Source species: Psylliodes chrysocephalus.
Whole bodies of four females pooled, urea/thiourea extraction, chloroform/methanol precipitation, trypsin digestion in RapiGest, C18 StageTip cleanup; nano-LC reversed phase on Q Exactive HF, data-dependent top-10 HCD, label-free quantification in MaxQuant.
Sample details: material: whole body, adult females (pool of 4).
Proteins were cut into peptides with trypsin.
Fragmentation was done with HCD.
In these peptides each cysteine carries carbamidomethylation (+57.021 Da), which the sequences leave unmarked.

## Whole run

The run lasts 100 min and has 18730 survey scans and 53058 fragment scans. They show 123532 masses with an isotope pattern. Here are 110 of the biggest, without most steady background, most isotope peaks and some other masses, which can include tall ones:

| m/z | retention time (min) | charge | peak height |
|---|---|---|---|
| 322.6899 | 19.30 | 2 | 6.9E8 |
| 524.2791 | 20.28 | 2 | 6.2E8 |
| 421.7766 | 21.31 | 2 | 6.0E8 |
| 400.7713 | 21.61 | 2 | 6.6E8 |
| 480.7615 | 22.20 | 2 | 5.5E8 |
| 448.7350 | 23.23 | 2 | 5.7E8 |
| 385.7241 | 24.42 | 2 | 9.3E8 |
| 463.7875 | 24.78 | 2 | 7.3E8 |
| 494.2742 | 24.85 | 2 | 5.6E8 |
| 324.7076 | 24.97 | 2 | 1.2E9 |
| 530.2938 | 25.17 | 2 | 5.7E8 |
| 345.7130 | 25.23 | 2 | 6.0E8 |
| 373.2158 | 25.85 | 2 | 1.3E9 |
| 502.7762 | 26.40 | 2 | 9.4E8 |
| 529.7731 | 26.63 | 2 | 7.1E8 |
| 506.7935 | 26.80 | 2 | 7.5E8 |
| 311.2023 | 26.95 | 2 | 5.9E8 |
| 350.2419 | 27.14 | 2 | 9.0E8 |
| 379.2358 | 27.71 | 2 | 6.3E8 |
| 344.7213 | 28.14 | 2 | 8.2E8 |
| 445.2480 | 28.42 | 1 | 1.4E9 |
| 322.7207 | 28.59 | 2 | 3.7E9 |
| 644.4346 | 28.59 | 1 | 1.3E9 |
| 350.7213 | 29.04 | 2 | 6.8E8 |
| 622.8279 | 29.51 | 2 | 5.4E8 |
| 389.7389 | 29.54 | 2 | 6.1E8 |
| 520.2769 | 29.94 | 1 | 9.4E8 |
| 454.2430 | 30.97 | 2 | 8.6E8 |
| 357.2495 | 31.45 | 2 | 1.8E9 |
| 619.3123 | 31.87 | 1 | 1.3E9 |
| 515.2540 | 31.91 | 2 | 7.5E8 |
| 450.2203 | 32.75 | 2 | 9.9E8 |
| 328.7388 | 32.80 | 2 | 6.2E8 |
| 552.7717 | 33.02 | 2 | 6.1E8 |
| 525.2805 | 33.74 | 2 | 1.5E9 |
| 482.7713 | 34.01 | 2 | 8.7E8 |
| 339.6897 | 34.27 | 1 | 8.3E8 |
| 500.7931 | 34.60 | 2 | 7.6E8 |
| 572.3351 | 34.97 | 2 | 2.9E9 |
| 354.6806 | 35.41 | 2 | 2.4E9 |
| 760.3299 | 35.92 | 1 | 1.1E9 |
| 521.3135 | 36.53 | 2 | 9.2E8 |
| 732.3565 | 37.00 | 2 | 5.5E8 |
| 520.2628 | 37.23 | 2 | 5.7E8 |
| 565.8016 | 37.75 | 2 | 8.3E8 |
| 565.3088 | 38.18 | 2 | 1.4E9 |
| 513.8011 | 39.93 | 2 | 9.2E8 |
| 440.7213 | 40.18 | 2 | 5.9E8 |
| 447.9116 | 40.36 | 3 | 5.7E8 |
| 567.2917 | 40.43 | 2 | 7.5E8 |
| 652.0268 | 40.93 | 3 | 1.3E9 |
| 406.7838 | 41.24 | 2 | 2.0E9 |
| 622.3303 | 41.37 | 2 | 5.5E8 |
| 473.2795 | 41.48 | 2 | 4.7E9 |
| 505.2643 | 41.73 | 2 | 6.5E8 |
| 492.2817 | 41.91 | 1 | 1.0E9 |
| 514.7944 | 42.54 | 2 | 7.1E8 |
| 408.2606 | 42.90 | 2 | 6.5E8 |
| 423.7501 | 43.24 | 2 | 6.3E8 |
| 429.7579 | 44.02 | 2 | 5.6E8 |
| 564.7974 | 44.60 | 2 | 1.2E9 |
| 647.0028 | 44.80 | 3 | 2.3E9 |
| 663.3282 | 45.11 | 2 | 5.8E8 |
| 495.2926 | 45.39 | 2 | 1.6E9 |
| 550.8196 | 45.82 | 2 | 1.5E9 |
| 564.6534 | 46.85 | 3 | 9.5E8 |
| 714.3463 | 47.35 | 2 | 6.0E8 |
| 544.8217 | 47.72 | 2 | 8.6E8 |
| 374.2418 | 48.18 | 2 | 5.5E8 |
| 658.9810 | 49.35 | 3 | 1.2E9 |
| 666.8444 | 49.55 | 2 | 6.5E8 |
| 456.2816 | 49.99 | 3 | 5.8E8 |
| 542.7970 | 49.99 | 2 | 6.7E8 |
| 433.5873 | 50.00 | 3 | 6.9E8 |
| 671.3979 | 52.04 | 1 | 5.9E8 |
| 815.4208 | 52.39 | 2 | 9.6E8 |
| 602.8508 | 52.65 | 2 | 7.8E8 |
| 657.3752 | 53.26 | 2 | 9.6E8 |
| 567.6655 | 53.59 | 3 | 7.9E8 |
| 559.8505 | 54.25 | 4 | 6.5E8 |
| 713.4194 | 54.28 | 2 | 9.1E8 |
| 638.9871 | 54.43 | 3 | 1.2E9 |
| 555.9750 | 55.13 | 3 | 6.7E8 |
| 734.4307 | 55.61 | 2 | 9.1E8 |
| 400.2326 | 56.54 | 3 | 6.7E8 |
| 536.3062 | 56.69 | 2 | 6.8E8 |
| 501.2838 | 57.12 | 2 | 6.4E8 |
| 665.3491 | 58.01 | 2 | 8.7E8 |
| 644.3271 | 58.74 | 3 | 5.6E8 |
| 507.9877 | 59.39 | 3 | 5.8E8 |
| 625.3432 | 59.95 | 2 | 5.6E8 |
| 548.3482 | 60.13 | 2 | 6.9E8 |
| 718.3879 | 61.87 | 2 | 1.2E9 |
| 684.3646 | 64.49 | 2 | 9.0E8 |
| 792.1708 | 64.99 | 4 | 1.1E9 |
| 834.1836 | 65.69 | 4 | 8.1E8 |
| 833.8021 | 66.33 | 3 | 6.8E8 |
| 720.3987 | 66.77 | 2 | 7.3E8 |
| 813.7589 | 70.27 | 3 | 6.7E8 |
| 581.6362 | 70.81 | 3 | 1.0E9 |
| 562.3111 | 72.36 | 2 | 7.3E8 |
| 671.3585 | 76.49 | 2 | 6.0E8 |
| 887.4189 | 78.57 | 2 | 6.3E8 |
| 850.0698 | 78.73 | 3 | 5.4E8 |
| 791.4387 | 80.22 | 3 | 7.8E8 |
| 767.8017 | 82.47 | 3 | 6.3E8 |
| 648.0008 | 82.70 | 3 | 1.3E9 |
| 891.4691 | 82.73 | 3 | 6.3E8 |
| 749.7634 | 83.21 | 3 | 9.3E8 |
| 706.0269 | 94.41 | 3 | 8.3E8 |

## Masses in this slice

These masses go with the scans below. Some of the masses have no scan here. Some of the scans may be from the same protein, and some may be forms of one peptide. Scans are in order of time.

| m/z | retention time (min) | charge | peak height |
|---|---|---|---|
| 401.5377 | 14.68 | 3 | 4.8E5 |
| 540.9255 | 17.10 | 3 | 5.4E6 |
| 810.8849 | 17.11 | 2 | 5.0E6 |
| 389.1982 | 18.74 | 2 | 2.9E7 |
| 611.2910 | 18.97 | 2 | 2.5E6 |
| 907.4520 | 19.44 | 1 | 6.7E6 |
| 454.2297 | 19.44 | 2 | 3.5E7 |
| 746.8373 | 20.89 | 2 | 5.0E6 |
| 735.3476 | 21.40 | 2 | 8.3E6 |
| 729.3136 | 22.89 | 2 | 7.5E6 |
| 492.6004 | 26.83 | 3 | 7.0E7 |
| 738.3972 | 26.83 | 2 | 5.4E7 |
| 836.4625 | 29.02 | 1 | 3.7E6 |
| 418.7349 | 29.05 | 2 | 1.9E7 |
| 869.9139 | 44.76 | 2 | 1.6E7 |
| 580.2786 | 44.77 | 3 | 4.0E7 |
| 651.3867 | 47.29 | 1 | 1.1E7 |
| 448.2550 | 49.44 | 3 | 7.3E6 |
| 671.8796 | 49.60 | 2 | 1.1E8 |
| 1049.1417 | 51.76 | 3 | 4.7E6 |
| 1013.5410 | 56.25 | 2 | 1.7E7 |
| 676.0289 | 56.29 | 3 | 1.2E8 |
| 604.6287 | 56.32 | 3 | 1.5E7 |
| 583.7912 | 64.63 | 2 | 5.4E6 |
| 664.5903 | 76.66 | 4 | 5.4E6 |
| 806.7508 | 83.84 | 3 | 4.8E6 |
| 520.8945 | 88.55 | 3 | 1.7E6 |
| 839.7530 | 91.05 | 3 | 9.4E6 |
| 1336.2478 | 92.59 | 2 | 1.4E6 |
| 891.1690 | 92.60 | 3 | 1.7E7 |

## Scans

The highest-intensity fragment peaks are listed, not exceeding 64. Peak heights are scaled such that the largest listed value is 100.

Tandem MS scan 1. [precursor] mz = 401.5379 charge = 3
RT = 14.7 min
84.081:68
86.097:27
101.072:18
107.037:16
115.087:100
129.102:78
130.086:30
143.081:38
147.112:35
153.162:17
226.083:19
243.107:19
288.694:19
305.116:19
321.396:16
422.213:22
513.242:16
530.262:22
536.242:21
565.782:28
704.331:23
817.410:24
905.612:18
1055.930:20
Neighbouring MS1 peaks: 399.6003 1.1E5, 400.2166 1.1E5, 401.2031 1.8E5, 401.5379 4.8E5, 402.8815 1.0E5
Peak identities: y1 +K at 147.112, y5 at 704.331, y6 +L at 817.410, y8(2+) +NQ at 530.262, y9(2+) +A at 565.782, b2 +AA at 143.081, y1-18 at 129.102, y1-17 at 130.086, a2 at 115.087, int NQ at 243.107, K-17 immonium at 84.081, L/I immonium at 86.097, Q immonium at 101.072
What it could be:
* AANQLHEYQK selected as M+1 (firm)
Source protein: Catalase (PSYICH_LOCUS2330, A0A9P0CCJ7)

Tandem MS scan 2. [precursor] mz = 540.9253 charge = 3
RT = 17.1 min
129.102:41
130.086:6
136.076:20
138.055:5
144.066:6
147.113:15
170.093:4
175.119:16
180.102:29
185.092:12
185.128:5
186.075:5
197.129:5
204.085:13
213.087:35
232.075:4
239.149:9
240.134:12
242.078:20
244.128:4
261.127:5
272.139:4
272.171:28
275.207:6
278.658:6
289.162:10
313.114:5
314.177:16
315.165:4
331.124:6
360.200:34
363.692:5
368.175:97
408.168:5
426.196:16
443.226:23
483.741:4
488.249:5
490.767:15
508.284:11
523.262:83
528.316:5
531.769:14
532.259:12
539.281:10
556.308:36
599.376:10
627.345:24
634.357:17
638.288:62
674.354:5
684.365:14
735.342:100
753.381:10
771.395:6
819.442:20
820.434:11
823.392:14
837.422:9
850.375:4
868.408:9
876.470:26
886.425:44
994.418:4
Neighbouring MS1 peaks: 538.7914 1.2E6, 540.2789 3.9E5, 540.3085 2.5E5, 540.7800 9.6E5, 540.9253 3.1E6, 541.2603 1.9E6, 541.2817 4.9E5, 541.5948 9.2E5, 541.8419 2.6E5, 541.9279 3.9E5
Peak identities: y1 +R at 175.119, y2 +N at 289.162, y3 +A at 360.200, y4 +Y at 523.262, y5 +D at 638.288, y6 +P at 735.342, y6(2+) at 368.175, y7 +D at 850.375, y9 +GS at 994.418, b3 +KAD at 315.165, b4 +Q at 443.226, b5 +L at 556.308, b5(2+) at 278.658, b6 +A at 627.345, b6(2+) at 314.177, b7 +G at 684.365, b8 +S at 771.395, b9 +D at 886.425, b4-17 at 426.196, b5-17 at 539.281, b8-18 at 753.381, b9-18 at 868.408, a5 at 528.316, int DP-28 at 185.092, int LA at 185.128, int DP at 213.087, int AGSD at 331.124, Y immonium at 136.076
What it could be:
* KADQLAGSDPDYANR (firm)
Source protein: Catalase (PSYICH_LOCUS2330, A0A9P0CCJ7)

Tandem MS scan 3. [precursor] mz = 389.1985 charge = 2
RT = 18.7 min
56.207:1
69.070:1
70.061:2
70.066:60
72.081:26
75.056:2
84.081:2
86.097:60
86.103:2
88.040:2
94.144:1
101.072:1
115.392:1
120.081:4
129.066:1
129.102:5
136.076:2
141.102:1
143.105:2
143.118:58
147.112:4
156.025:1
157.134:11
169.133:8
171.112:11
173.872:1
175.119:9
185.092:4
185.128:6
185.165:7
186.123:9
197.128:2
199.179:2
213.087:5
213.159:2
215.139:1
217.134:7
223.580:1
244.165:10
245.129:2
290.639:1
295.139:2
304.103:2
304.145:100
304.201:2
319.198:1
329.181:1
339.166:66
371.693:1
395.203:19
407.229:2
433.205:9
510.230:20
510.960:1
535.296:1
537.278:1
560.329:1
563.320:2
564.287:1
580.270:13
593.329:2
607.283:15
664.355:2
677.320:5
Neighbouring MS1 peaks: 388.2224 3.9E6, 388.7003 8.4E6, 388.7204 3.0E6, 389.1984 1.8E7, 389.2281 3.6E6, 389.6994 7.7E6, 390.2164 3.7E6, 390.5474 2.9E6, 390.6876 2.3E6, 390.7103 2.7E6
Peak identities: y1 +R at 175.119, y3 +GY at 395.203, y4 +D at 510.230, y5 +P at 607.283, y5(2+) at 304.145, b2 +GI at 171.112, y5-18(2+) at 295.139, a2 at 143.118, int PD-28 at 185.092, int PD at 213.087, P immonium at 70.066, L/I immonium at 86.097, D immonium at 88.040, Y immonium at 136.076
What it could be:
* GIPDGYR (fair)
Source protein: Catalase (PSYICH_LOCUS2330, A0A9P0CCJ7), if the peptide is right

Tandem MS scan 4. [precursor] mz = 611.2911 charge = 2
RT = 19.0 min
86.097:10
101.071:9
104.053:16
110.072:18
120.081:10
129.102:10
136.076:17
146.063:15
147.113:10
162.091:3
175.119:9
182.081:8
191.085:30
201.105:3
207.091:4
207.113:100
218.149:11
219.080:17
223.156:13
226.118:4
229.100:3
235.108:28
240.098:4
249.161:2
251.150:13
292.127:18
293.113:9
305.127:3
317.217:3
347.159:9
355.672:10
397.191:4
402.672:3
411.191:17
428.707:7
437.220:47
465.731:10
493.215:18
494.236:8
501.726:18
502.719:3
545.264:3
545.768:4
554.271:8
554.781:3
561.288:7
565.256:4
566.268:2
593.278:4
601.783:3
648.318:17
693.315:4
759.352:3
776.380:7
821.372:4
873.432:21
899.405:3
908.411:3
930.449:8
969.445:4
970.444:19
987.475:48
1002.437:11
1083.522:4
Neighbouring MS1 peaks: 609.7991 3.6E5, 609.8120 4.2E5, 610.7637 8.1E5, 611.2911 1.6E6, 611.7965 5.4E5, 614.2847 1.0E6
Peak identities: y1 +K at 147.113, y2 +A at 218.149, y3 +V at 317.217, y5 +DE at 561.288, y6 +S at 648.318, y7 +Q at 776.380, y8 +P at 873.432, y8(2+) at 437.220, y9 +G at 930.449, y9(2+) at 465.731, y10 +G at 987.475, y10(2+) at 494.236, b2 +SF at 235.108, b3 +G at 292.127, y1-18 at 129.102, y7-17 at 759.352, y8-17(2+) at 428.707, y10-17 at 970.444, a2 at 207.113, int PQ at 226.118, Q immonium at 101.071, F immonium at 120.081
What it could be:
* SFGGPQSDEVAK (firm)
Source protein: Catalase (PSYICH_LOCUS2330, A0A9P0CCJ7)

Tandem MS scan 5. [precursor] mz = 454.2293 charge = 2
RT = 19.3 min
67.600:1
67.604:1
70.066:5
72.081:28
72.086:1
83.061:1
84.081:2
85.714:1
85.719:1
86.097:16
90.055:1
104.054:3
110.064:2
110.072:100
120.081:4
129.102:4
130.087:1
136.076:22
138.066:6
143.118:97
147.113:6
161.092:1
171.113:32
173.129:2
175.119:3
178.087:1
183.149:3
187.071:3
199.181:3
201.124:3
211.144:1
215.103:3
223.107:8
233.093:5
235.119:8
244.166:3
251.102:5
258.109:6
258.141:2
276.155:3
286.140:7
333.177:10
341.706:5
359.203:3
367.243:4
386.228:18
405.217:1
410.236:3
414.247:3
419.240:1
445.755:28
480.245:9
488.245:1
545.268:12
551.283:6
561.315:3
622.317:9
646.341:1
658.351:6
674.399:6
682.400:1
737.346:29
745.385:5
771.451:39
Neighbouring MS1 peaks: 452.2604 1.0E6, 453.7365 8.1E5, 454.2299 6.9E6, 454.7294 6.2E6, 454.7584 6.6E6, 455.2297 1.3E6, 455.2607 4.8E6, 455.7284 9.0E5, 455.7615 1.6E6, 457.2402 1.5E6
Peak identities: y1 +K at 147.113, y2 +E at 276.155, y3 +G at 333.177, y4 +F at 480.245, y5 +A at 551.283, y6 +A at 622.317, y7 +D at 737.346, b2 +AV at 171.113, b3 +D at 286.140, y1-18 at 129.102, y1-17 at 130.087, a2 at 143.118, int DAA at 258.109, V immonium at 72.081, K-17 immonium at 84.081, F immonium at 120.081
What it could be:
* AVDAAFGEK (firm)
Source protein: Catalase (PSYICH_LOCUS2330, A0A9P0CCJ7)

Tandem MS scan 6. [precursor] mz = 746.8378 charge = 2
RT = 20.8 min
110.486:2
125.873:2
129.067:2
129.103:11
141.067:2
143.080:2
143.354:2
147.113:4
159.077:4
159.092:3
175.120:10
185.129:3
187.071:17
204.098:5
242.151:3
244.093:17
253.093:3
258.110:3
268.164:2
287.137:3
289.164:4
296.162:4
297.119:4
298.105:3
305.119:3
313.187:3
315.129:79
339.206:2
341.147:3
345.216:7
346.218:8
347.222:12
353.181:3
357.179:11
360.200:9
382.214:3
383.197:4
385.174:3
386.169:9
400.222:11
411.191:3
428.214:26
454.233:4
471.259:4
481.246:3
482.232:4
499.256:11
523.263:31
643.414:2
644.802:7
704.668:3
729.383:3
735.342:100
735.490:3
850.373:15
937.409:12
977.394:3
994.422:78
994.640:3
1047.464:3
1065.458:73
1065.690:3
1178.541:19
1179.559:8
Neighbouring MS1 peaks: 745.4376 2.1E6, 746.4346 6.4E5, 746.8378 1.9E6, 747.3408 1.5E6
Against scan 2, the neutral mass is about 128.09 Da lighter. Recurring here: scan 2's y1, y2, y3, y4, y6, y7 and y9. Moved by the same mass: that scan's b3 to 187.071 (b2 here), b4 to 315.129 (b3 here), b5 to 428.214 (b4 here), b6 to 499.256 (b5 here).
Peak identities: y1 +R at 175.120, y2 +N at 289.164, y3 +A at 360.200, y4 +Y at 523.263, y6 +PD at 735.342, y7 +D at 850.373, y8 +S at 937.409, y9 +G at 994.422, y10 +A at 1065.458, y11 +L at 1178.541, b2 +AD at 187.071, b3 +Q at 315.129, b4 +L at 428.214, b5 +A at 499.256, y9-17 at 977.394, y10-18 at 1047.464, y12-18(2+) at 644.802, b3-18 at 297.119, b3-17 at 298.105, b4-17 at 411.191, b5-18 at 481.246, b5-17 at 482.232, a2 at 159.077, a3 at 287.137, a4 at 400.222, a5 at 471.259, int AG at 129.067, int LA at 185.129, int QL at 242.151, int DQ at 244.093, int QLA at 313.187, int DQL at 357.179
What it could be:
* ADQLAGSDPDYANR (firm)
Source protein: Catalase (PSYICH_LOCUS2330, A0A9P0CCJ7)

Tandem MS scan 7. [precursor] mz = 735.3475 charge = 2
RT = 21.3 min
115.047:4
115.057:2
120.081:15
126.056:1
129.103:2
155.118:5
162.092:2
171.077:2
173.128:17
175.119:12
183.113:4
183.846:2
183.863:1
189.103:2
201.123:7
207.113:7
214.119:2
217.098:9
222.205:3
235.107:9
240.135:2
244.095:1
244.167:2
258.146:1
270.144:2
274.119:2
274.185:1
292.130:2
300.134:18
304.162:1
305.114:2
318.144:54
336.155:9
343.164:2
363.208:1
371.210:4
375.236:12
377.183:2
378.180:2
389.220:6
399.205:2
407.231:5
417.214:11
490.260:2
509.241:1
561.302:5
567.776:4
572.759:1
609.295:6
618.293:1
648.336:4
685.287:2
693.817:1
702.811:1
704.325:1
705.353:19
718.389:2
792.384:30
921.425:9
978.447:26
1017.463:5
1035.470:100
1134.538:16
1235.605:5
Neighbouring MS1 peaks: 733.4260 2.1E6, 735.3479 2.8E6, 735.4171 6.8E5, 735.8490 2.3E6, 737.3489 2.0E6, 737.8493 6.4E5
Peak identities: y1 +R at 175.119, y2 +V at 274.185, y3 +T at 375.236, y4 +D at 490.260, y5 +A at 561.302, y6 +S at 648.336, y7 +G at 705.353, y8 +S at 792.384, y9 +E at 921.425, y10 +G at 978.447, y11 +G at 1035.470, y12 +V at 1134.538, y12(2+) at 567.776, y13 +T at 1235.605, y13(2+) at 618.293, b2 +FS at 235.107, b3 +T at 336.155, y11-18 at 1017.463, y11-18(2+) at 509.241, y13-18(2+) at 609.295, b2-18 at 217.098, b3-18 at 318.144, b4-18 at 417.214, a2 at 207.113, int TV-28 at 173.128, int TV-18 at 183.113, int TV at 201.123, int VGG at 214.119, int TVG-18 at 240.135, int GGE at 244.095, int TVG at 258.146, F immonium at 120.081
What it could be:
* FSTVGGESGSADTVR (firm)
Source protein: Catalase (PSYICH_LOCUS2330, A0A9P0CCJ7)

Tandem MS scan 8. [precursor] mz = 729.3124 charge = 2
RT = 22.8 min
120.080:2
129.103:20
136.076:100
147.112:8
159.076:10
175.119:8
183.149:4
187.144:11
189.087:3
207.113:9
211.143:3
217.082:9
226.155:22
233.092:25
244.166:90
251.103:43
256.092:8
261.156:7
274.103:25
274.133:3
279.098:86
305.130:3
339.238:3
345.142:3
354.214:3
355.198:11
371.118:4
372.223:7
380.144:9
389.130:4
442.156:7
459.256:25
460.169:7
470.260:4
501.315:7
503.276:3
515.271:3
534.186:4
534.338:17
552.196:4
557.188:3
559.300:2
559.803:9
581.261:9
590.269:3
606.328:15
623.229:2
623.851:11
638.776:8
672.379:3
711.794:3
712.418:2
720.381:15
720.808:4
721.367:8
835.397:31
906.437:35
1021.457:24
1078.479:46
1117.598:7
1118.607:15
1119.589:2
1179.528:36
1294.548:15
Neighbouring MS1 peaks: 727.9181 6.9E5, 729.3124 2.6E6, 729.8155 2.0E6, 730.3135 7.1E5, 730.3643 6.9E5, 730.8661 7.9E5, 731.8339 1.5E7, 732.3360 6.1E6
Peak identities: y1 +K at 147.112, y2 +P at 244.166, y3 +Q at 372.223, y4 +S at 459.256, y5 +F at 606.328, y7 +DN at 835.397, y8 +A at 906.437, y9 +D at 1021.457, y10 +G at 1078.479, y11 +T at 1179.528, y11(2+) at 590.269, y12 +D at 1294.548, b2 +YD at 279.098, b3 +T at 380.144, b5 +GD at 552.196, b6 +A at 623.229, y1-18 at 129.103, y2-18 at 226.155, y3-18 at 354.214, y3-17 at 355.198, y11-18(2+) at 581.261, y12-18(2+) at 638.776, b5-18 at 534.186, a2 at 251.103, p-17(2+) at 720.808, int TG at 159.076, int DT-28 at 189.087, int DT at 217.082, int DTG-18 at 256.092, int DTG at 274.103, int TGDA at 345.142, int DTGD at 389.130, F immonium at 120.080, Y immonium at 136.076
What it could be:
* YDTGDADNFSQPK (firm)
Source protein: Catalase (PSYICH_LOCUS2330, A0A9P0CCJ7)

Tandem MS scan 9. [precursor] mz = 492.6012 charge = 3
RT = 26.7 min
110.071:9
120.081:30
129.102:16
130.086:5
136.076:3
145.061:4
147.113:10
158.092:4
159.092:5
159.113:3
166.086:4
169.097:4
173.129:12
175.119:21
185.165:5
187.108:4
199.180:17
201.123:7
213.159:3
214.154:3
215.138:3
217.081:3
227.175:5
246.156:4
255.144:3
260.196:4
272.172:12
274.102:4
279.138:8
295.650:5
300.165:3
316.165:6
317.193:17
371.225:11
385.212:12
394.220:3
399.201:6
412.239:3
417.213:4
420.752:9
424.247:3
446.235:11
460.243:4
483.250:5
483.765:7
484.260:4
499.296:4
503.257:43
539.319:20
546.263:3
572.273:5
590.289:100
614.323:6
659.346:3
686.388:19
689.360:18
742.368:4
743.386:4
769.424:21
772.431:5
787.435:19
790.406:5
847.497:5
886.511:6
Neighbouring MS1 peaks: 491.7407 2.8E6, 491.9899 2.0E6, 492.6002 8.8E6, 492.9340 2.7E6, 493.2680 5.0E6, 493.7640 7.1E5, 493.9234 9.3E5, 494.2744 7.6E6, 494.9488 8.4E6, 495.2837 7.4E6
Peak identities: y1 +R at 175.119, y2 +A at 246.156, y3 +A at 317.193, y4 +E at 446.235, y5 +G at 503.257, y6 +S at 590.289, y6(2+) at 295.650, y7 +V at 689.360, y8 +T at 790.406, b3 +KLE at 371.225, b5 +PA at 539.319, b6 +F at 686.388, b7 +T at 787.435, b7(2+) at 394.220, b8 +V at 886.511, y1-17 at 158.092, y3-17 at 300.165, y6-18 at 572.273, b7-18 at 769.424, b7-18(2+) at 385.212, int SG at 145.061, int VS-28 at 159.113, int PA at 169.097, int TV-28 at 173.129, int VS at 187.108, int TV at 201.123, int SGE at 274.102, int PAF at 316.165, int PAFT at 417.213, F immonium at 120.081
What it could be:
* KLEPAFTVSGEAAR (firm)
Source protein: Catalase (PSYICH_LOCUS2330, A0A9P0CCJ7)

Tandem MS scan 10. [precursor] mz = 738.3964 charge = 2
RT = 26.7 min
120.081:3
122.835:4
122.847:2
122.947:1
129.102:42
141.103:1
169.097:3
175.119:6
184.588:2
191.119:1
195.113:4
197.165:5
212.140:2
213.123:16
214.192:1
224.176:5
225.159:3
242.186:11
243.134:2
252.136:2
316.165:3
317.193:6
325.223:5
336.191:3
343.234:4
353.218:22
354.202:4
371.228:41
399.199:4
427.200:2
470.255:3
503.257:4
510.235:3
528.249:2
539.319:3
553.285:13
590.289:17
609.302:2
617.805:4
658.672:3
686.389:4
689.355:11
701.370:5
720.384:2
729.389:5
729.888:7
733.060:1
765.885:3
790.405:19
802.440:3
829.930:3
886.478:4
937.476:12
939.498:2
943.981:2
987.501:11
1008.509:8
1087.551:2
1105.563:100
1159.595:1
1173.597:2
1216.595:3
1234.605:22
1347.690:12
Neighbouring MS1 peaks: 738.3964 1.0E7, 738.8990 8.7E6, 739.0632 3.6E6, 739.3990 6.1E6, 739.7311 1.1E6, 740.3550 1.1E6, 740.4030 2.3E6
The same neutral mass as scan 9, at another charge and at about the same time. Shared peaks include scan 9's b5, b6, y1, y3, y5, y6, y7 and y8.
Peak identities: y1 +R at 175.119, y3 +AA at 317.193, y5 +GE at 503.257, y6 +S at 590.289, y7 +V at 689.355, y8 +T at 790.405, y9 +F at 937.476, y10 +A at 1008.509, y11 +P at 1105.563, y11(2+) at 553.285, y12 +E at 1234.605, y12(2+) at 617.805, y13 +L at 1347.690, b2 +KL at 242.186, b3 +E at 371.228, b5 +PA at 539.319, b6 +F at 686.389, b11 at 1159.595, y11-18 at 1087.551, y12-18 at 1216.595, b2-18 at 224.176, b2-17 at 225.159, b3-18 at 353.218, b3-17 at 354.202, a2 at 214.192, a3 at 343.234, p-18(2+) at 729.389, p-17(2+) at 729.888, int PA-28 at 141.103, int PA at 169.097, int LE at 243.134, int PAF at 316.165, F immonium at 120.081
What it could be:
* KLEPAFTVSGEAAR (firm)
Source protein: Catalase (PSYICH_LOCUS2330, A0A9P0CCJ7)

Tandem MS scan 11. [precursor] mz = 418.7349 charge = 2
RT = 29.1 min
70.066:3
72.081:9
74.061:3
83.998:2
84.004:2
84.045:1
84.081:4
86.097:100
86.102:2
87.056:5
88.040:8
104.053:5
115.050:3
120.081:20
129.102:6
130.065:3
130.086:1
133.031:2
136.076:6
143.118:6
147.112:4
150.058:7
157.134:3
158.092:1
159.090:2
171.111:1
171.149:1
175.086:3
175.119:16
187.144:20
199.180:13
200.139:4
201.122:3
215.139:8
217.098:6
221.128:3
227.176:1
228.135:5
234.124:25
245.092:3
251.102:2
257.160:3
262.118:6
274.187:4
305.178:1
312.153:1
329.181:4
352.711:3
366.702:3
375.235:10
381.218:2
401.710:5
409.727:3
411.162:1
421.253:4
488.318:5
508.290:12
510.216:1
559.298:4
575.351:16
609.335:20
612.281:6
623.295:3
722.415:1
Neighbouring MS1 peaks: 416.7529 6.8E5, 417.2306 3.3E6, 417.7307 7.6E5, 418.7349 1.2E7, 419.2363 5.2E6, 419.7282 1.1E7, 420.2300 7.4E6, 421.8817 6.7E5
Peak identities: y1 +R at 175.119, y2 +V at 274.187, y3 +T at 375.235, y4 +I at 488.318, y5 +S at 575.351, y6 +F at 722.415, b2 +NF at 262.118, y1-17 at 158.092, y2-17 at 257.160, y6-18(2+) at 352.711, b2-17 at 245.092, a1 at 87.056, a2 at 234.124, p-18(2+) at 409.727, int IT-28 at 187.144, int SI at 201.122, int IT at 215.139, V immonium at 72.081, T immonium at 74.061, L/I immonium at 86.097, F immonium at 120.081
What it could be:
* NFSITVR (firm)
Source protein: FYVE-type domain-containing protein (PSYICH_LOCUS1145, A0A9P0CHZ5)

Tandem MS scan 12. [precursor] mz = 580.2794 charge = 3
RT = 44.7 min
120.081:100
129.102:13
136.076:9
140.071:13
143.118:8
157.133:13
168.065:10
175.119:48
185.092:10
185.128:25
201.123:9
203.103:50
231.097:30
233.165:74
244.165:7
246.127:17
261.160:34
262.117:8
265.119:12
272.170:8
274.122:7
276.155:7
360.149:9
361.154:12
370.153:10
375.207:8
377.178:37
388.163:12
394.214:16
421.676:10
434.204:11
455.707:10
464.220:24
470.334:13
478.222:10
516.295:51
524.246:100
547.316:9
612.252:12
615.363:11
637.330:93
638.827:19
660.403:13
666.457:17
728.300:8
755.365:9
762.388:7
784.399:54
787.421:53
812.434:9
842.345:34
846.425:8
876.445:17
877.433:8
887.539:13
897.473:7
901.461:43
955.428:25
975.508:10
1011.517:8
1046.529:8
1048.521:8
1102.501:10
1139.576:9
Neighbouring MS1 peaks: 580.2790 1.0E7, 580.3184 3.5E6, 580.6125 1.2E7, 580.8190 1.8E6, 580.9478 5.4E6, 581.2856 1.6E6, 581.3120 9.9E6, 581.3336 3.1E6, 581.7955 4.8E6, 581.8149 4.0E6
Peak identities: y1 +R at 175.119, y3 +SD at 377.178, y4 +F at 524.246, y5 +L at 637.330, y6 +F at 784.399, y7 +L at 897.473, y8 +N at 1011.517, y9 +Q at 1139.576, y10(2+) +H at 638.827, b2 +TE at 231.097, b6 at 728.300, b7 +N at 842.345, b7(2+) at 421.676, b8 +L at 955.428, b8(2+) at 478.222, b9 +F at 1102.501, y3-17 at 360.149, a2 at 203.103, int LF-28 at 233.165, int LF at 261.160, int TMH at 370.153, F immonium at 120.081
What it could be:
* TETMHQNLFLFSDR (firm)
Source protein: Catalase (PSYICH_LOCUS2330, A0A9P0CCJ7)

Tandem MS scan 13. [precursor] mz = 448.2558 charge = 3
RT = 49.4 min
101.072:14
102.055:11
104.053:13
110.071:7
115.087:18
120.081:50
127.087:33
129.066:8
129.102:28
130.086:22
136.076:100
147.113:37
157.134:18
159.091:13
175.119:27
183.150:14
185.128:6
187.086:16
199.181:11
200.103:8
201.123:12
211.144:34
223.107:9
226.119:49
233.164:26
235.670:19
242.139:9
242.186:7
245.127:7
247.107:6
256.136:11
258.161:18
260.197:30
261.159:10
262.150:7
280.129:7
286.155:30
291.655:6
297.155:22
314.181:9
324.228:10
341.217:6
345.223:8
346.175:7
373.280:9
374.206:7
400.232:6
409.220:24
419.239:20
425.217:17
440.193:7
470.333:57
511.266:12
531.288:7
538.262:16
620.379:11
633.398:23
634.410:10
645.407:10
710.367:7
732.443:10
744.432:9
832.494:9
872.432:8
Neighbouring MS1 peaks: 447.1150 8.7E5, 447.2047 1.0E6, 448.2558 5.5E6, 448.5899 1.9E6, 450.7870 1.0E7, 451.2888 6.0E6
Peak identities: y1 +K at 147.113, y2 +I at 260.197, y3 +L at 373.280, y4 +P at 470.333, y4(2+) at 235.670, y5 +Y at 633.398, y7 +AQ at 832.494, b2 +VW at 286.155, b4 +PQ at 511.266, b6 +AQ at 710.367, y1-18 at 129.102, y1-17 at 130.086, y2-18 at 242.186, y6-17 at 744.432, a2 at 258.161, int PQA at 297.155, int PLI at 324.228, int YPL at 374.206, int PQAQ at 425.217, Q immonium at 101.072, Y immonium at 136.076, W immonium at 159.091
What it could be:
* VWPQAQYPLIK (firm)
Source protein: Catalase (PSYICH_LOCUS2330, A0A9P0CCJ7)

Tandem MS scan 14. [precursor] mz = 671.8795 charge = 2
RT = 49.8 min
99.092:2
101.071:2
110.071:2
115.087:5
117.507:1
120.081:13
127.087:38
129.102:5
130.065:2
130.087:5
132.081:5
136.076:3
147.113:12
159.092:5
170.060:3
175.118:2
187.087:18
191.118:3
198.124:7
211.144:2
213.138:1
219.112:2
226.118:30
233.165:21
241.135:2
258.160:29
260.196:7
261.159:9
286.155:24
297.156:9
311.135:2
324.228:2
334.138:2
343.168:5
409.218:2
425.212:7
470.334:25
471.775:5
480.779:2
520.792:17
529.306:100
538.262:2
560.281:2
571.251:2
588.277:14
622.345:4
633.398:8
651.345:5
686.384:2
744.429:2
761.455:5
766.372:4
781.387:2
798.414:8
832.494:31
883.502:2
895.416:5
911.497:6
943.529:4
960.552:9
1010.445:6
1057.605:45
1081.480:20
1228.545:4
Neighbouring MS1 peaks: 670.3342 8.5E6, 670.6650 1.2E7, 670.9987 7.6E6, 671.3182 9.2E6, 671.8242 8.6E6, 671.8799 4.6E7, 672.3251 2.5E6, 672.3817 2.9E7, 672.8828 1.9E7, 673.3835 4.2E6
Same neutral mass as scan 13, at another charge and at about the same time. Shared peaks include that scan's b2, y1, y2, y4, y5 and y7.
Peak identities: y1 +K at 147.113, y2 +I at 260.196, y4 +PL at 470.334, y5 +Y at 633.398, y6 +Q at 761.455, y7 +A at 832.494, y8 +Q at 960.552, y8(2+) at 480.779, y9 +P at 1057.605, y9(2+) at 529.306, y10(2+) +W at 622.345, b2 +VW at 286.155, y1-18 at 129.102, y1-17 at 130.087, y6-17 at 744.429, y8-17 at 943.529, y9-17(2+) at 520.792, a2 at 258.160, int PQ-28 at 198.124, int PL at 211.144, int PQ at 226.118, int PQA at 297.156, int PLI at 324.228, int PQAQ at 425.212, int PQAQY at 588.277, Q immonium at 101.071, Y immonium at 136.076, W immonium at 159.092
What it could be:
* VWPQAQYPLIK (firm)
Source protein: Catalase (PSYICH_LOCUS2330, A0A9P0CCJ7)

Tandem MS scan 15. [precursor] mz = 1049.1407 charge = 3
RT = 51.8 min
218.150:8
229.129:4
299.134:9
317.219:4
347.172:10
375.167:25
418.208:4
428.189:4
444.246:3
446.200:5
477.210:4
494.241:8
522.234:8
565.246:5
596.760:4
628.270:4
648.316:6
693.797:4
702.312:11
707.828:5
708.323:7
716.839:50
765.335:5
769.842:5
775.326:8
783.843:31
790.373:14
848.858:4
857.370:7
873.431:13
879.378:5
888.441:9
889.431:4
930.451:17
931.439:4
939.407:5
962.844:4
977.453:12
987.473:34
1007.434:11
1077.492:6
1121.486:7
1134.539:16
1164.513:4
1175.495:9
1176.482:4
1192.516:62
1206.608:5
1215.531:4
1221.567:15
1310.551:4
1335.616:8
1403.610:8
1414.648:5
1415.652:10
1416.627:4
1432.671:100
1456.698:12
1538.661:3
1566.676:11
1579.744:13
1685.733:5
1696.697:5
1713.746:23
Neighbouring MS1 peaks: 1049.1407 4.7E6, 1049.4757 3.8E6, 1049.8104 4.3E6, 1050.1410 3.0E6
Against scan 4, the neutral mass is about 1923.83 Da heavier. The peaks in common include scan 4's y2, y3, y6, y8, y9, y10 and y10(2+).
Peak identities: y2 +AK at 218.150, y3 +V at 317.219, y6 +SDE at 648.316, y8 +PQ at 873.431, y9 +G at 930.451, y10 +G at 987.473, y10(2+) at 494.241, y11 +F at 1134.539, y12 +S at 1221.567, y13 +N at 1335.616, y14 +P at 1432.671, y14(2+) at 716.839, y15 +F at 1579.744, y15(2+) at 790.373, y18(2+) +PNY at 977.453, b6 at 628.270, b7 +H at 765.335, b8 +N at 879.378, b9 +Q at 1007.434, b11 +GG at 1121.486, b12 +A at 1192.516, b12(2+) at 596.760, b14 +PN at 1403.610, b14(2+) at 702.312, b15 +Y at 1566.676, b15(2+) at 783.843, b16 +F at 1713.746, b16(2+) at 857.370, y14-18 at 1414.648, y14-17 at 1415.652, y14-18(2+) at 707.828, y14-17(2+) at 708.323, b12-17 at 1175.495, b14-17(2+) at 693.797, b15-17(2+) at 775.326, b16-17(2+) at 848.858, int PNS at 299.134, int PNY at 375.167, int APNY at 446.200, int PNYF at 522.234
What it could be:
* DGPMNIHNQGGAPNYFPNSFGGPQSDEVAK (firm)
Source protein: Catalase (PSYICH_LOCUS2330, A0A9P0CCJ7)

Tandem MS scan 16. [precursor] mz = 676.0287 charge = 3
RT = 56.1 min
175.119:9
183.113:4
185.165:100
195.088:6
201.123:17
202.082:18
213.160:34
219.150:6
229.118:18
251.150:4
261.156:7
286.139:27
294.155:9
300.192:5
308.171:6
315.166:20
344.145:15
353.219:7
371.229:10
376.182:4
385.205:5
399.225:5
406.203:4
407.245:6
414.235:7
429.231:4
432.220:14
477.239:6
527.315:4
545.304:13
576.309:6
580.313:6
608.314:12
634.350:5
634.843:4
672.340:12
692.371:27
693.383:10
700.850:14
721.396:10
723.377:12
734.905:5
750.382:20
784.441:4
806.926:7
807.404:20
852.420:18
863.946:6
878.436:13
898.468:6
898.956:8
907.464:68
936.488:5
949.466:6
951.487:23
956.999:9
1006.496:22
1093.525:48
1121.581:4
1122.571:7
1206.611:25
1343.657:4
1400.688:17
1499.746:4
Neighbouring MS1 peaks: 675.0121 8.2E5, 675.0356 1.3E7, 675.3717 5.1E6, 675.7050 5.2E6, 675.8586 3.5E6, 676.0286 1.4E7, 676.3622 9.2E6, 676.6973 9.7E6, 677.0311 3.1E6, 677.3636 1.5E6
Peak identities: y1 +R at 175.119, y3 +QE at 432.220, y4 +I at 545.304, y5 +F at 692.371, y6 +D at 807.404, y7 +A at 878.436, y8 +A at 949.466, y9 +G at 1006.496, y10 +S at 1093.525, y11 +L at 1206.611, y12(2+) +H at 672.340, y13 +G at 1400.688, y13(2+) at 700.850, y14 +V at 1499.746, y14(2+) at 750.382, y15(2+) +I at 806.926, y16(2+) +N at 863.946, y17(2+) +S at 907.464, y18(2+) +V at 956.999, b2 +LV at 213.160, b3 +S at 300.192, b4 +N at 414.235, b5 +I at 527.315, y17-17(2+) at 898.956, a2 at 185.165, int LS-18 at 183.113, int GH at 195.088, int LS at 201.123, int SN at 202.082, int HL at 251.150, int VGH at 294.155, int GHL at 308.171, int SNI at 315.166
What it could be:
* LVSNIVGHLSGAADFIQER (firm)
Source protein: Catalase (PSYICH_LOCUS2330, A0A9P0CCJ7)
Probable second peptide in the scan: IDGIVEFVASGSR, 2+, precursor 675.36. Ions: b2 at 229.118, b3 at 286.139, b4 at 399.225, y4 at 406.203, y5 at 477.239, y6 at 576.309, y7 at 723.377, y8 at 852.420, y9 at 951.487

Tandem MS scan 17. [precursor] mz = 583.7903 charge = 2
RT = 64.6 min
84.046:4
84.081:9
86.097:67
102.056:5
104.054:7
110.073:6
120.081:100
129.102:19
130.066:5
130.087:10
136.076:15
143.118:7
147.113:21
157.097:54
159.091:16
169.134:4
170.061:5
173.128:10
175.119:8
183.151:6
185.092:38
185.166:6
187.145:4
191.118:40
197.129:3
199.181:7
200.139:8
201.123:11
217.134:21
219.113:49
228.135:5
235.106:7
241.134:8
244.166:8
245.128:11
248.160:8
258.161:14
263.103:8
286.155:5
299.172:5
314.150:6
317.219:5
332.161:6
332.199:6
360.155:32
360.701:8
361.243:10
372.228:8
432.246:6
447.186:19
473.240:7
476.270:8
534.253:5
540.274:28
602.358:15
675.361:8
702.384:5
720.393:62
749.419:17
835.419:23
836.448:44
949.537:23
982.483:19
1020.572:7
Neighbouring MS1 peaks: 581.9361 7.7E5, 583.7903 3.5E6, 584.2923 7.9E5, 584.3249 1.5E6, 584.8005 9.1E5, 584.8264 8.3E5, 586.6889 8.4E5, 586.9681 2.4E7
Peak identities: y1 +K at 147.113, y2 +T at 248.160, y3 +L at 361.243, y4 +D at 476.270, y6 +PF at 720.393, y6(2+) at 360.701, y7 +D at 835.419, y8 +F at 982.483, y9(2+) +P at 540.274, b2 +SP at 185.092, b3 +F at 332.161, b4 +D at 447.186, y1-18 at 129.102, y1-17 at 130.087, y6-18 at 702.384, b3-18 at 314.150, a2 at 157.097, int PF-28 at 217.134, int FD-28 at 235.106, int PF at 245.128, int FD at 263.103, int PFD at 360.155, int PFDL at 473.240, K-17 immonium at 84.081, L/I immonium at 86.097, F immonium at 120.081
What it could be:
* SPFDPFDLTK (firm)
Source protein: Catalase (PSYICH_LOCUS2330, A0A9P0CCJ7)

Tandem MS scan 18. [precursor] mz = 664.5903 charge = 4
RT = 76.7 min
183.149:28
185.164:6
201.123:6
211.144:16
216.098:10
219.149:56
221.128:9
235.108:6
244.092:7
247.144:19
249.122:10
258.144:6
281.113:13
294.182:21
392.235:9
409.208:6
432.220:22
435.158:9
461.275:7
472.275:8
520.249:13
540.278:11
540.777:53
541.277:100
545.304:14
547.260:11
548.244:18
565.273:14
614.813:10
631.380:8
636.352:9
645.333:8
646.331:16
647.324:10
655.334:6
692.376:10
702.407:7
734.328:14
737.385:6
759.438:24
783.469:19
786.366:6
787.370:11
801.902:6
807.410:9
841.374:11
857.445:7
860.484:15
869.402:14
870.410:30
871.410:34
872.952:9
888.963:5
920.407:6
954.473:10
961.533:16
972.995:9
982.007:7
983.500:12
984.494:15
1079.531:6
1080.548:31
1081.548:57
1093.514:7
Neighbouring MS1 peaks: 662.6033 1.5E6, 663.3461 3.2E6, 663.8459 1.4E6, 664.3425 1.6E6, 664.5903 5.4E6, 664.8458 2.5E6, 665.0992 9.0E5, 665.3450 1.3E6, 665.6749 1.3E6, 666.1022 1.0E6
Peak identities: y8 at 857.445, y12(2+) at 645.333, y14(2+) +AL at 737.385, y15(2+) +E at 801.902, b5 at 565.273, b7 +FE at 841.374, b8 +I at 954.473, y2-17 at 258.144, b5-18 at 547.260, b5-17 at 548.244
What it could be:
* VVHDNFEIVEALMTTVHATTATQK (good)
Source protein: Glyceraldehyde-3-phosphate dehydrogenase (PSYICH_LOCUS6819, A0A9P0CV10)

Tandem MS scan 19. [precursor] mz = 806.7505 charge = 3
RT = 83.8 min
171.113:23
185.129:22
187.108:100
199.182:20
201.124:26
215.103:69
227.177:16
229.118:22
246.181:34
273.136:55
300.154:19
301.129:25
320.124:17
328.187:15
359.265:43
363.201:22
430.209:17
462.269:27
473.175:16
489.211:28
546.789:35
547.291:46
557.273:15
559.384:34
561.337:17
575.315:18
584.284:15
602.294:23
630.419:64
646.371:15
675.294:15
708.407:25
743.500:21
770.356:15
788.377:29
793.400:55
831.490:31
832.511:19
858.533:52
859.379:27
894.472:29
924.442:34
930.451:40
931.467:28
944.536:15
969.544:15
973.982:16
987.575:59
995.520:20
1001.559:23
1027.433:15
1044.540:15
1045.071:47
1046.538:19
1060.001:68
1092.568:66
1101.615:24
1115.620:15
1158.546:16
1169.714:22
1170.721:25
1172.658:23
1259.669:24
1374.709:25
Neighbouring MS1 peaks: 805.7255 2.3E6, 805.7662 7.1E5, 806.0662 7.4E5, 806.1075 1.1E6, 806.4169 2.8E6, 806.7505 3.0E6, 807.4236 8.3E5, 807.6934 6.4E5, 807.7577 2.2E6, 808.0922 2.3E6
Peak identities: y2 +VK at 246.181, y3 +I at 359.265, y5 +SI at 559.384, y6 +A at 630.419, y7 +I at 743.500, y8 +D at 858.533, y9 +E at 987.575, y10 +Q at 1115.620, y11 +G at 1172.658, y12 +S at 1259.669, y13 +D at 1374.709, b2 +LG at 171.113, b5 +SCA at 489.211, b6 +L at 602.294, b7 +W at 788.377, b9 +AA at 930.451, b11 +LD at 1158.546, y9-18 at 969.544, b6-18 at 584.284, b7-18 at 770.356, int ALD at 300.154
What it could be:
* LGSCALWAALDSGQEDIASIIVK selected as M+1 (firm)
Source protein: FYVE-type domain-containing protein (PSYICH_LOCUS1145, A0A9P0CHZ5)

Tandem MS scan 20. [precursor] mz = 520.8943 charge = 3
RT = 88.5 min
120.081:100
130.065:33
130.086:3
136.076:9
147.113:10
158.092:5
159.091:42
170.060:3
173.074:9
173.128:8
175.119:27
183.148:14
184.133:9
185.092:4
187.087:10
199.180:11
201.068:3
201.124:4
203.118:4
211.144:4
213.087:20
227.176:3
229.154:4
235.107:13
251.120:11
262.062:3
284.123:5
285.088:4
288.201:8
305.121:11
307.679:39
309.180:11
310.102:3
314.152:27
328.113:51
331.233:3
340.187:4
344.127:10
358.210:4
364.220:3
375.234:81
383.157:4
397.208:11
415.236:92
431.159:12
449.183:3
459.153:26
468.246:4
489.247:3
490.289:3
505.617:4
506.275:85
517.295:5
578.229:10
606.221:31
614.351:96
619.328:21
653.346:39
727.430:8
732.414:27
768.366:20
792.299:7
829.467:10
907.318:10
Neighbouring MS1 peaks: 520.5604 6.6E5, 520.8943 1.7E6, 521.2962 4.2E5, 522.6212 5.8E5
Peak identities: y1 +R at 175.119, y2 +L at 288.201, y3 +S at 375.234, y4 +M at 506.275, y5 +F at 653.346, y6 +D at 768.366, b2 +DP at 213.087, b3 +D at 328.113, b4 +M at 459.153, b5 +F at 606.221, b6 +W at 792.299, b7 +D at 907.318, y1-17 at 158.092, y3-17 at 358.210, y4-17 at 489.247, b3-18 at 310.102, a2 at 185.092, a4 at 431.159, a5 at 578.229, int SL-28 at 173.128, int SL at 201.124, int PDM at 344.127, int FWD at 449.183, F immonium at 120.081, W immonium at 159.091
What it could be:
* DPDMFWDFMSLR selected as M+1 (firm)
Source protein: Catalase (PSYICH_LOCUS2330, A0A9P0CCJ7)

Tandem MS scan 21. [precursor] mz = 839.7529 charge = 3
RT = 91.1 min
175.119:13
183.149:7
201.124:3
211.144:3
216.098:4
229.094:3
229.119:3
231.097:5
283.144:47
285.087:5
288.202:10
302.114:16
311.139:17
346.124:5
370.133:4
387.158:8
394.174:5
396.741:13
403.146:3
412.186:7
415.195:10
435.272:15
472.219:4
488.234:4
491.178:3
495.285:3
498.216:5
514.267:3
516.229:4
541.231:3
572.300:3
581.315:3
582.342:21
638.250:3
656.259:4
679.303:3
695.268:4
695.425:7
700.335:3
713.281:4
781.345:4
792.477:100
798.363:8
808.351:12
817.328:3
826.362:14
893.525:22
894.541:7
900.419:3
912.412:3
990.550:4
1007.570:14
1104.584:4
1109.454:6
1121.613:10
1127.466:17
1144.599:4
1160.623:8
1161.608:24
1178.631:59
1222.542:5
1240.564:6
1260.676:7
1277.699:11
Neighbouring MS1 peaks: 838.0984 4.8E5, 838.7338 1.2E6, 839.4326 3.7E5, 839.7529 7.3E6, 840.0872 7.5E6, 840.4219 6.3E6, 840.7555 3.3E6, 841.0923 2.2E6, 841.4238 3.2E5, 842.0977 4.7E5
Peak identities: y1 +R at 175.119, y2 +I at 288.202, y3 +F at 435.272, y4 +F at 582.342, y5 +I at 695.425, y6 +P at 792.477, y6(2+) at 396.741, y7 +T at 893.525, y8 +N at 1007.570, y9 +N at 1121.613, y10 +G at 1178.631, y11 +V at 1277.699, b2 +FY at 311.139, b3 +T at 412.186, b4 +E at 541.231, b5 +D at 656.259, b6 +G at 713.281, b7 +I at 826.362, b9 +WD at 1127.466, b10 +L at 1240.564, y8-17 at 990.550, y8-18(2+) at 495.285, y9-17 at 1104.584, y10-18 at 1160.623, y10-17 at 1161.608, y11-17 at 1260.676, b3-18 at 394.174, b5-18 at 638.250, b6-18 at 695.268, b7-18 at 808.351, b9-18 at 1109.454, b10-18 at 1222.542, a2 at 283.144, a7 at 798.363, int PI-28 at 183.149, int DL-28 at 201.124, int PI at 211.144, int NT at 216.098, int NN at 229.094, int DL at 229.119, int TE at 231.097, int WD at 302.114, int TED at 346.124, int TEDG at 403.146, int IWD at 415.195, int DGIW at 472.219, int WDLV at 514.267
What it could be:
* FYTEDGIWDLVGNNTPIFFIR (firm)
Source protein: Catalase (PSYICH_LOCUS2330, A0A9P0CCJ7)

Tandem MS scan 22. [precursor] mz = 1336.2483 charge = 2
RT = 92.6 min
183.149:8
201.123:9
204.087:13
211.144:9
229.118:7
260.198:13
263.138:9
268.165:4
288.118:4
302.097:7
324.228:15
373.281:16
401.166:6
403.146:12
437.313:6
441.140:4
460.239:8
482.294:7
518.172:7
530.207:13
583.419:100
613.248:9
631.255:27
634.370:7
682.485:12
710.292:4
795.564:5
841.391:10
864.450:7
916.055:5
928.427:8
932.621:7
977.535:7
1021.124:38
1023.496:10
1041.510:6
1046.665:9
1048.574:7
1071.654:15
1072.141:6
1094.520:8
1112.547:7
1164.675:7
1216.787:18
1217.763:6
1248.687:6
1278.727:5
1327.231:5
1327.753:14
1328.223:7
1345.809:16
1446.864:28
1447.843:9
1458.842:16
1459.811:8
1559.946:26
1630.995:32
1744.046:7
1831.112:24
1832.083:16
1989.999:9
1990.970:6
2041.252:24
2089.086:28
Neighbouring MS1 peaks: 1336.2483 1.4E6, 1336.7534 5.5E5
Peak identities: y2 +IK at 260.198, y3 +L at 373.281, y5 +PI at 583.419, y6 +V at 682.485, y7 +L at 795.564, y8 +H at 932.621, y9 +N at 1046.665, y11 +GL at 1216.787, y12 +E at 1345.809, y13 +T at 1446.864, y14 +L at 1559.946, y15 +A at 1630.995, y16 +L at 1744.046, y17 +S at 1831.112, y17(2+) at 916.055, y19 +PI at 2041.252, y19(2+) at 1021.124, y20(2+) +T at 1071.654, y22(2+) +GE at 1164.675, y24(2+) +ID at 1278.727, b2 +DI at 229.118, b4 +DG at 401.166, b5 +E at 530.207, b6 +T at 631.255, b8 +PI at 841.391, b9 +S at 928.427, b10 +L at 1041.510, b11 +A at 1112.547, b19 at 1989.999, b20 +V at 2089.086, b6-18 at 613.248, b7-18 at 710.292, b10-18 at 1023.496, b11-18 at 1094.520, a2 at 201.123, p-18(2+) at 1327.231, p-17(2+) at 1327.753, int PI-28 at 183.149, int PI at 211.144, int GET at 288.118, int DGE at 302.097, int PIL at 324.228, int DGET at 403.146, int PILI at 437.313, int PISLA at 482.294
What it could be:
* DIDGETPISLALTEGLNHLVPILIK (firm)
Source protein: FYVE-type domain-containing protein (PSYICH_LOCUS1145, A0A9P0CHZ5)

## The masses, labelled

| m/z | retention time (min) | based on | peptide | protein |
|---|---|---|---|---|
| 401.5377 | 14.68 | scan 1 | AANQLHEYQK selected as M+1 | Catalase (A0A9P0CCJ7) |
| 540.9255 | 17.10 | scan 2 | KADQLAGSDPDYANR | Catalase (A0A9P0CCJ7) |
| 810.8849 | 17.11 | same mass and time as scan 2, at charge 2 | KADQLAGSDPDYANR | Catalase (A0A9P0CCJ7) |
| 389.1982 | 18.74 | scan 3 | GIPDGYR (uncertain) | Catalase (A0A9P0CCJ7), if the peptide is right |
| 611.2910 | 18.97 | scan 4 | SFGGPQSDEVAK | Catalase (A0A9P0CCJ7) |
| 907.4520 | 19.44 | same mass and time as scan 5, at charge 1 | AVDAAFGEK | Catalase (A0A9P0CCJ7) |
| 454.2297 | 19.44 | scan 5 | AVDAAFGEK | Catalase (A0A9P0CCJ7) |
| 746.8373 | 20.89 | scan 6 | ADQLAGSDPDYANR | Catalase (A0A9P0CCJ7) |
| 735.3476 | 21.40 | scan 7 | FSTVGGESGSADTVR | Catalase (A0A9P0CCJ7) |
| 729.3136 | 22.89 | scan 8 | YDTGDADNFSQPK | Catalase (A0A9P0CCJ7) |
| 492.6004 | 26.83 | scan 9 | KLEPAFTVSGEAAR | Catalase (A0A9P0CCJ7) |
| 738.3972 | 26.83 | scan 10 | KLEPAFTVSGEAAR | Catalase (A0A9P0CCJ7) |
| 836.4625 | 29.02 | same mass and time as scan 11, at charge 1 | NFSITVR | FYVE-type domain-containing protein (A0A9P0CHZ5) |
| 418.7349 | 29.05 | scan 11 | NFSITVR | FYVE-type domain-containing protein (A0A9P0CHZ5) |
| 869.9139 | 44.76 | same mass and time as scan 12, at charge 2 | TETMHQNLFLFSDR | Catalase (A0A9P0CCJ7) |
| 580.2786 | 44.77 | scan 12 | TETMHQNLFLFSDR | Catalase (A0A9P0CCJ7) |
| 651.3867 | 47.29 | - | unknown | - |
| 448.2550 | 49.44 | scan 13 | VWPQAQYPLIK | Catalase (A0A9P0CCJ7) |
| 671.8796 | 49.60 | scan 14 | VWPQAQYPLIK | Catalase (A0A9P0CCJ7) |
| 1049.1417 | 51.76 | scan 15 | DGPMNIHNQGGAPNYFPNSFGGPQSDEVAK | Catalase (A0A9P0CCJ7) |
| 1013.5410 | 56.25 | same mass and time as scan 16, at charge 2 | LVSNIVGHLSGAADFIQER | Catalase (A0A9P0CCJ7) |
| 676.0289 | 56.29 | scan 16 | LVSNIVGHLSGAADFIQER | Catalase (A0A9P0CCJ7) |
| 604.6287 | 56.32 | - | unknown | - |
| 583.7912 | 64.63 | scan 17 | SPFDPFDLTK | Catalase (A0A9P0CCJ7) |
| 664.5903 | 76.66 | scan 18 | VVHDNFEIVEALMTTVHATTATQK | Glyceraldehyde-3-phosphate dehydrogenase (A0A9P0CV10) |
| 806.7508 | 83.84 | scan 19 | LGSCALWAALDSGQEDIASIIVK selected as M+1 | FYVE-type domain-containing protein (A0A9P0CHZ5) |
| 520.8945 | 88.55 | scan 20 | DPDMFWDFMSLR selected as M+1 | Catalase (A0A9P0CCJ7) |
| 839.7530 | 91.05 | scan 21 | FYTEDGIWDLVGNNTPIFFIR | Catalase (A0A9P0CCJ7) |
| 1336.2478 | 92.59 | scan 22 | DIDGETPISLALTEGLNHLVPILIK | FYVE-type domain-containing protein (A0A9P0CHZ5) |
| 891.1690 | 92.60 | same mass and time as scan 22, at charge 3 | DIDGETPISLALTEGLNHLVPILIK | FYVE-type domain-containing protein (A0A9P0CHZ5) |

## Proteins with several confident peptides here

- Scans 1, 2, 4, 5, 6, 7, 8, 9, 10, 12, 13, 14, 15, 16, 17, 20 and 21: 15 peptides of Catalase (PSYICH_LOCUS2330, A0A9P0CCJ7). These scans cover residues 7-16, 110-124, 133-153, 175-200, 246-260, 289-309, 384-440, 455-473 and 480-488 of its 503 residues. Scan 3 may belong here too.
- Scans 11, 19 and 22: 3 peptides of FYVE-type domain-containing protein (PSYICH_LOCUS1145, A0A9P0CHZ5). These scans cover residues 22-46, 123-145 and 552-558 of its 604 residues.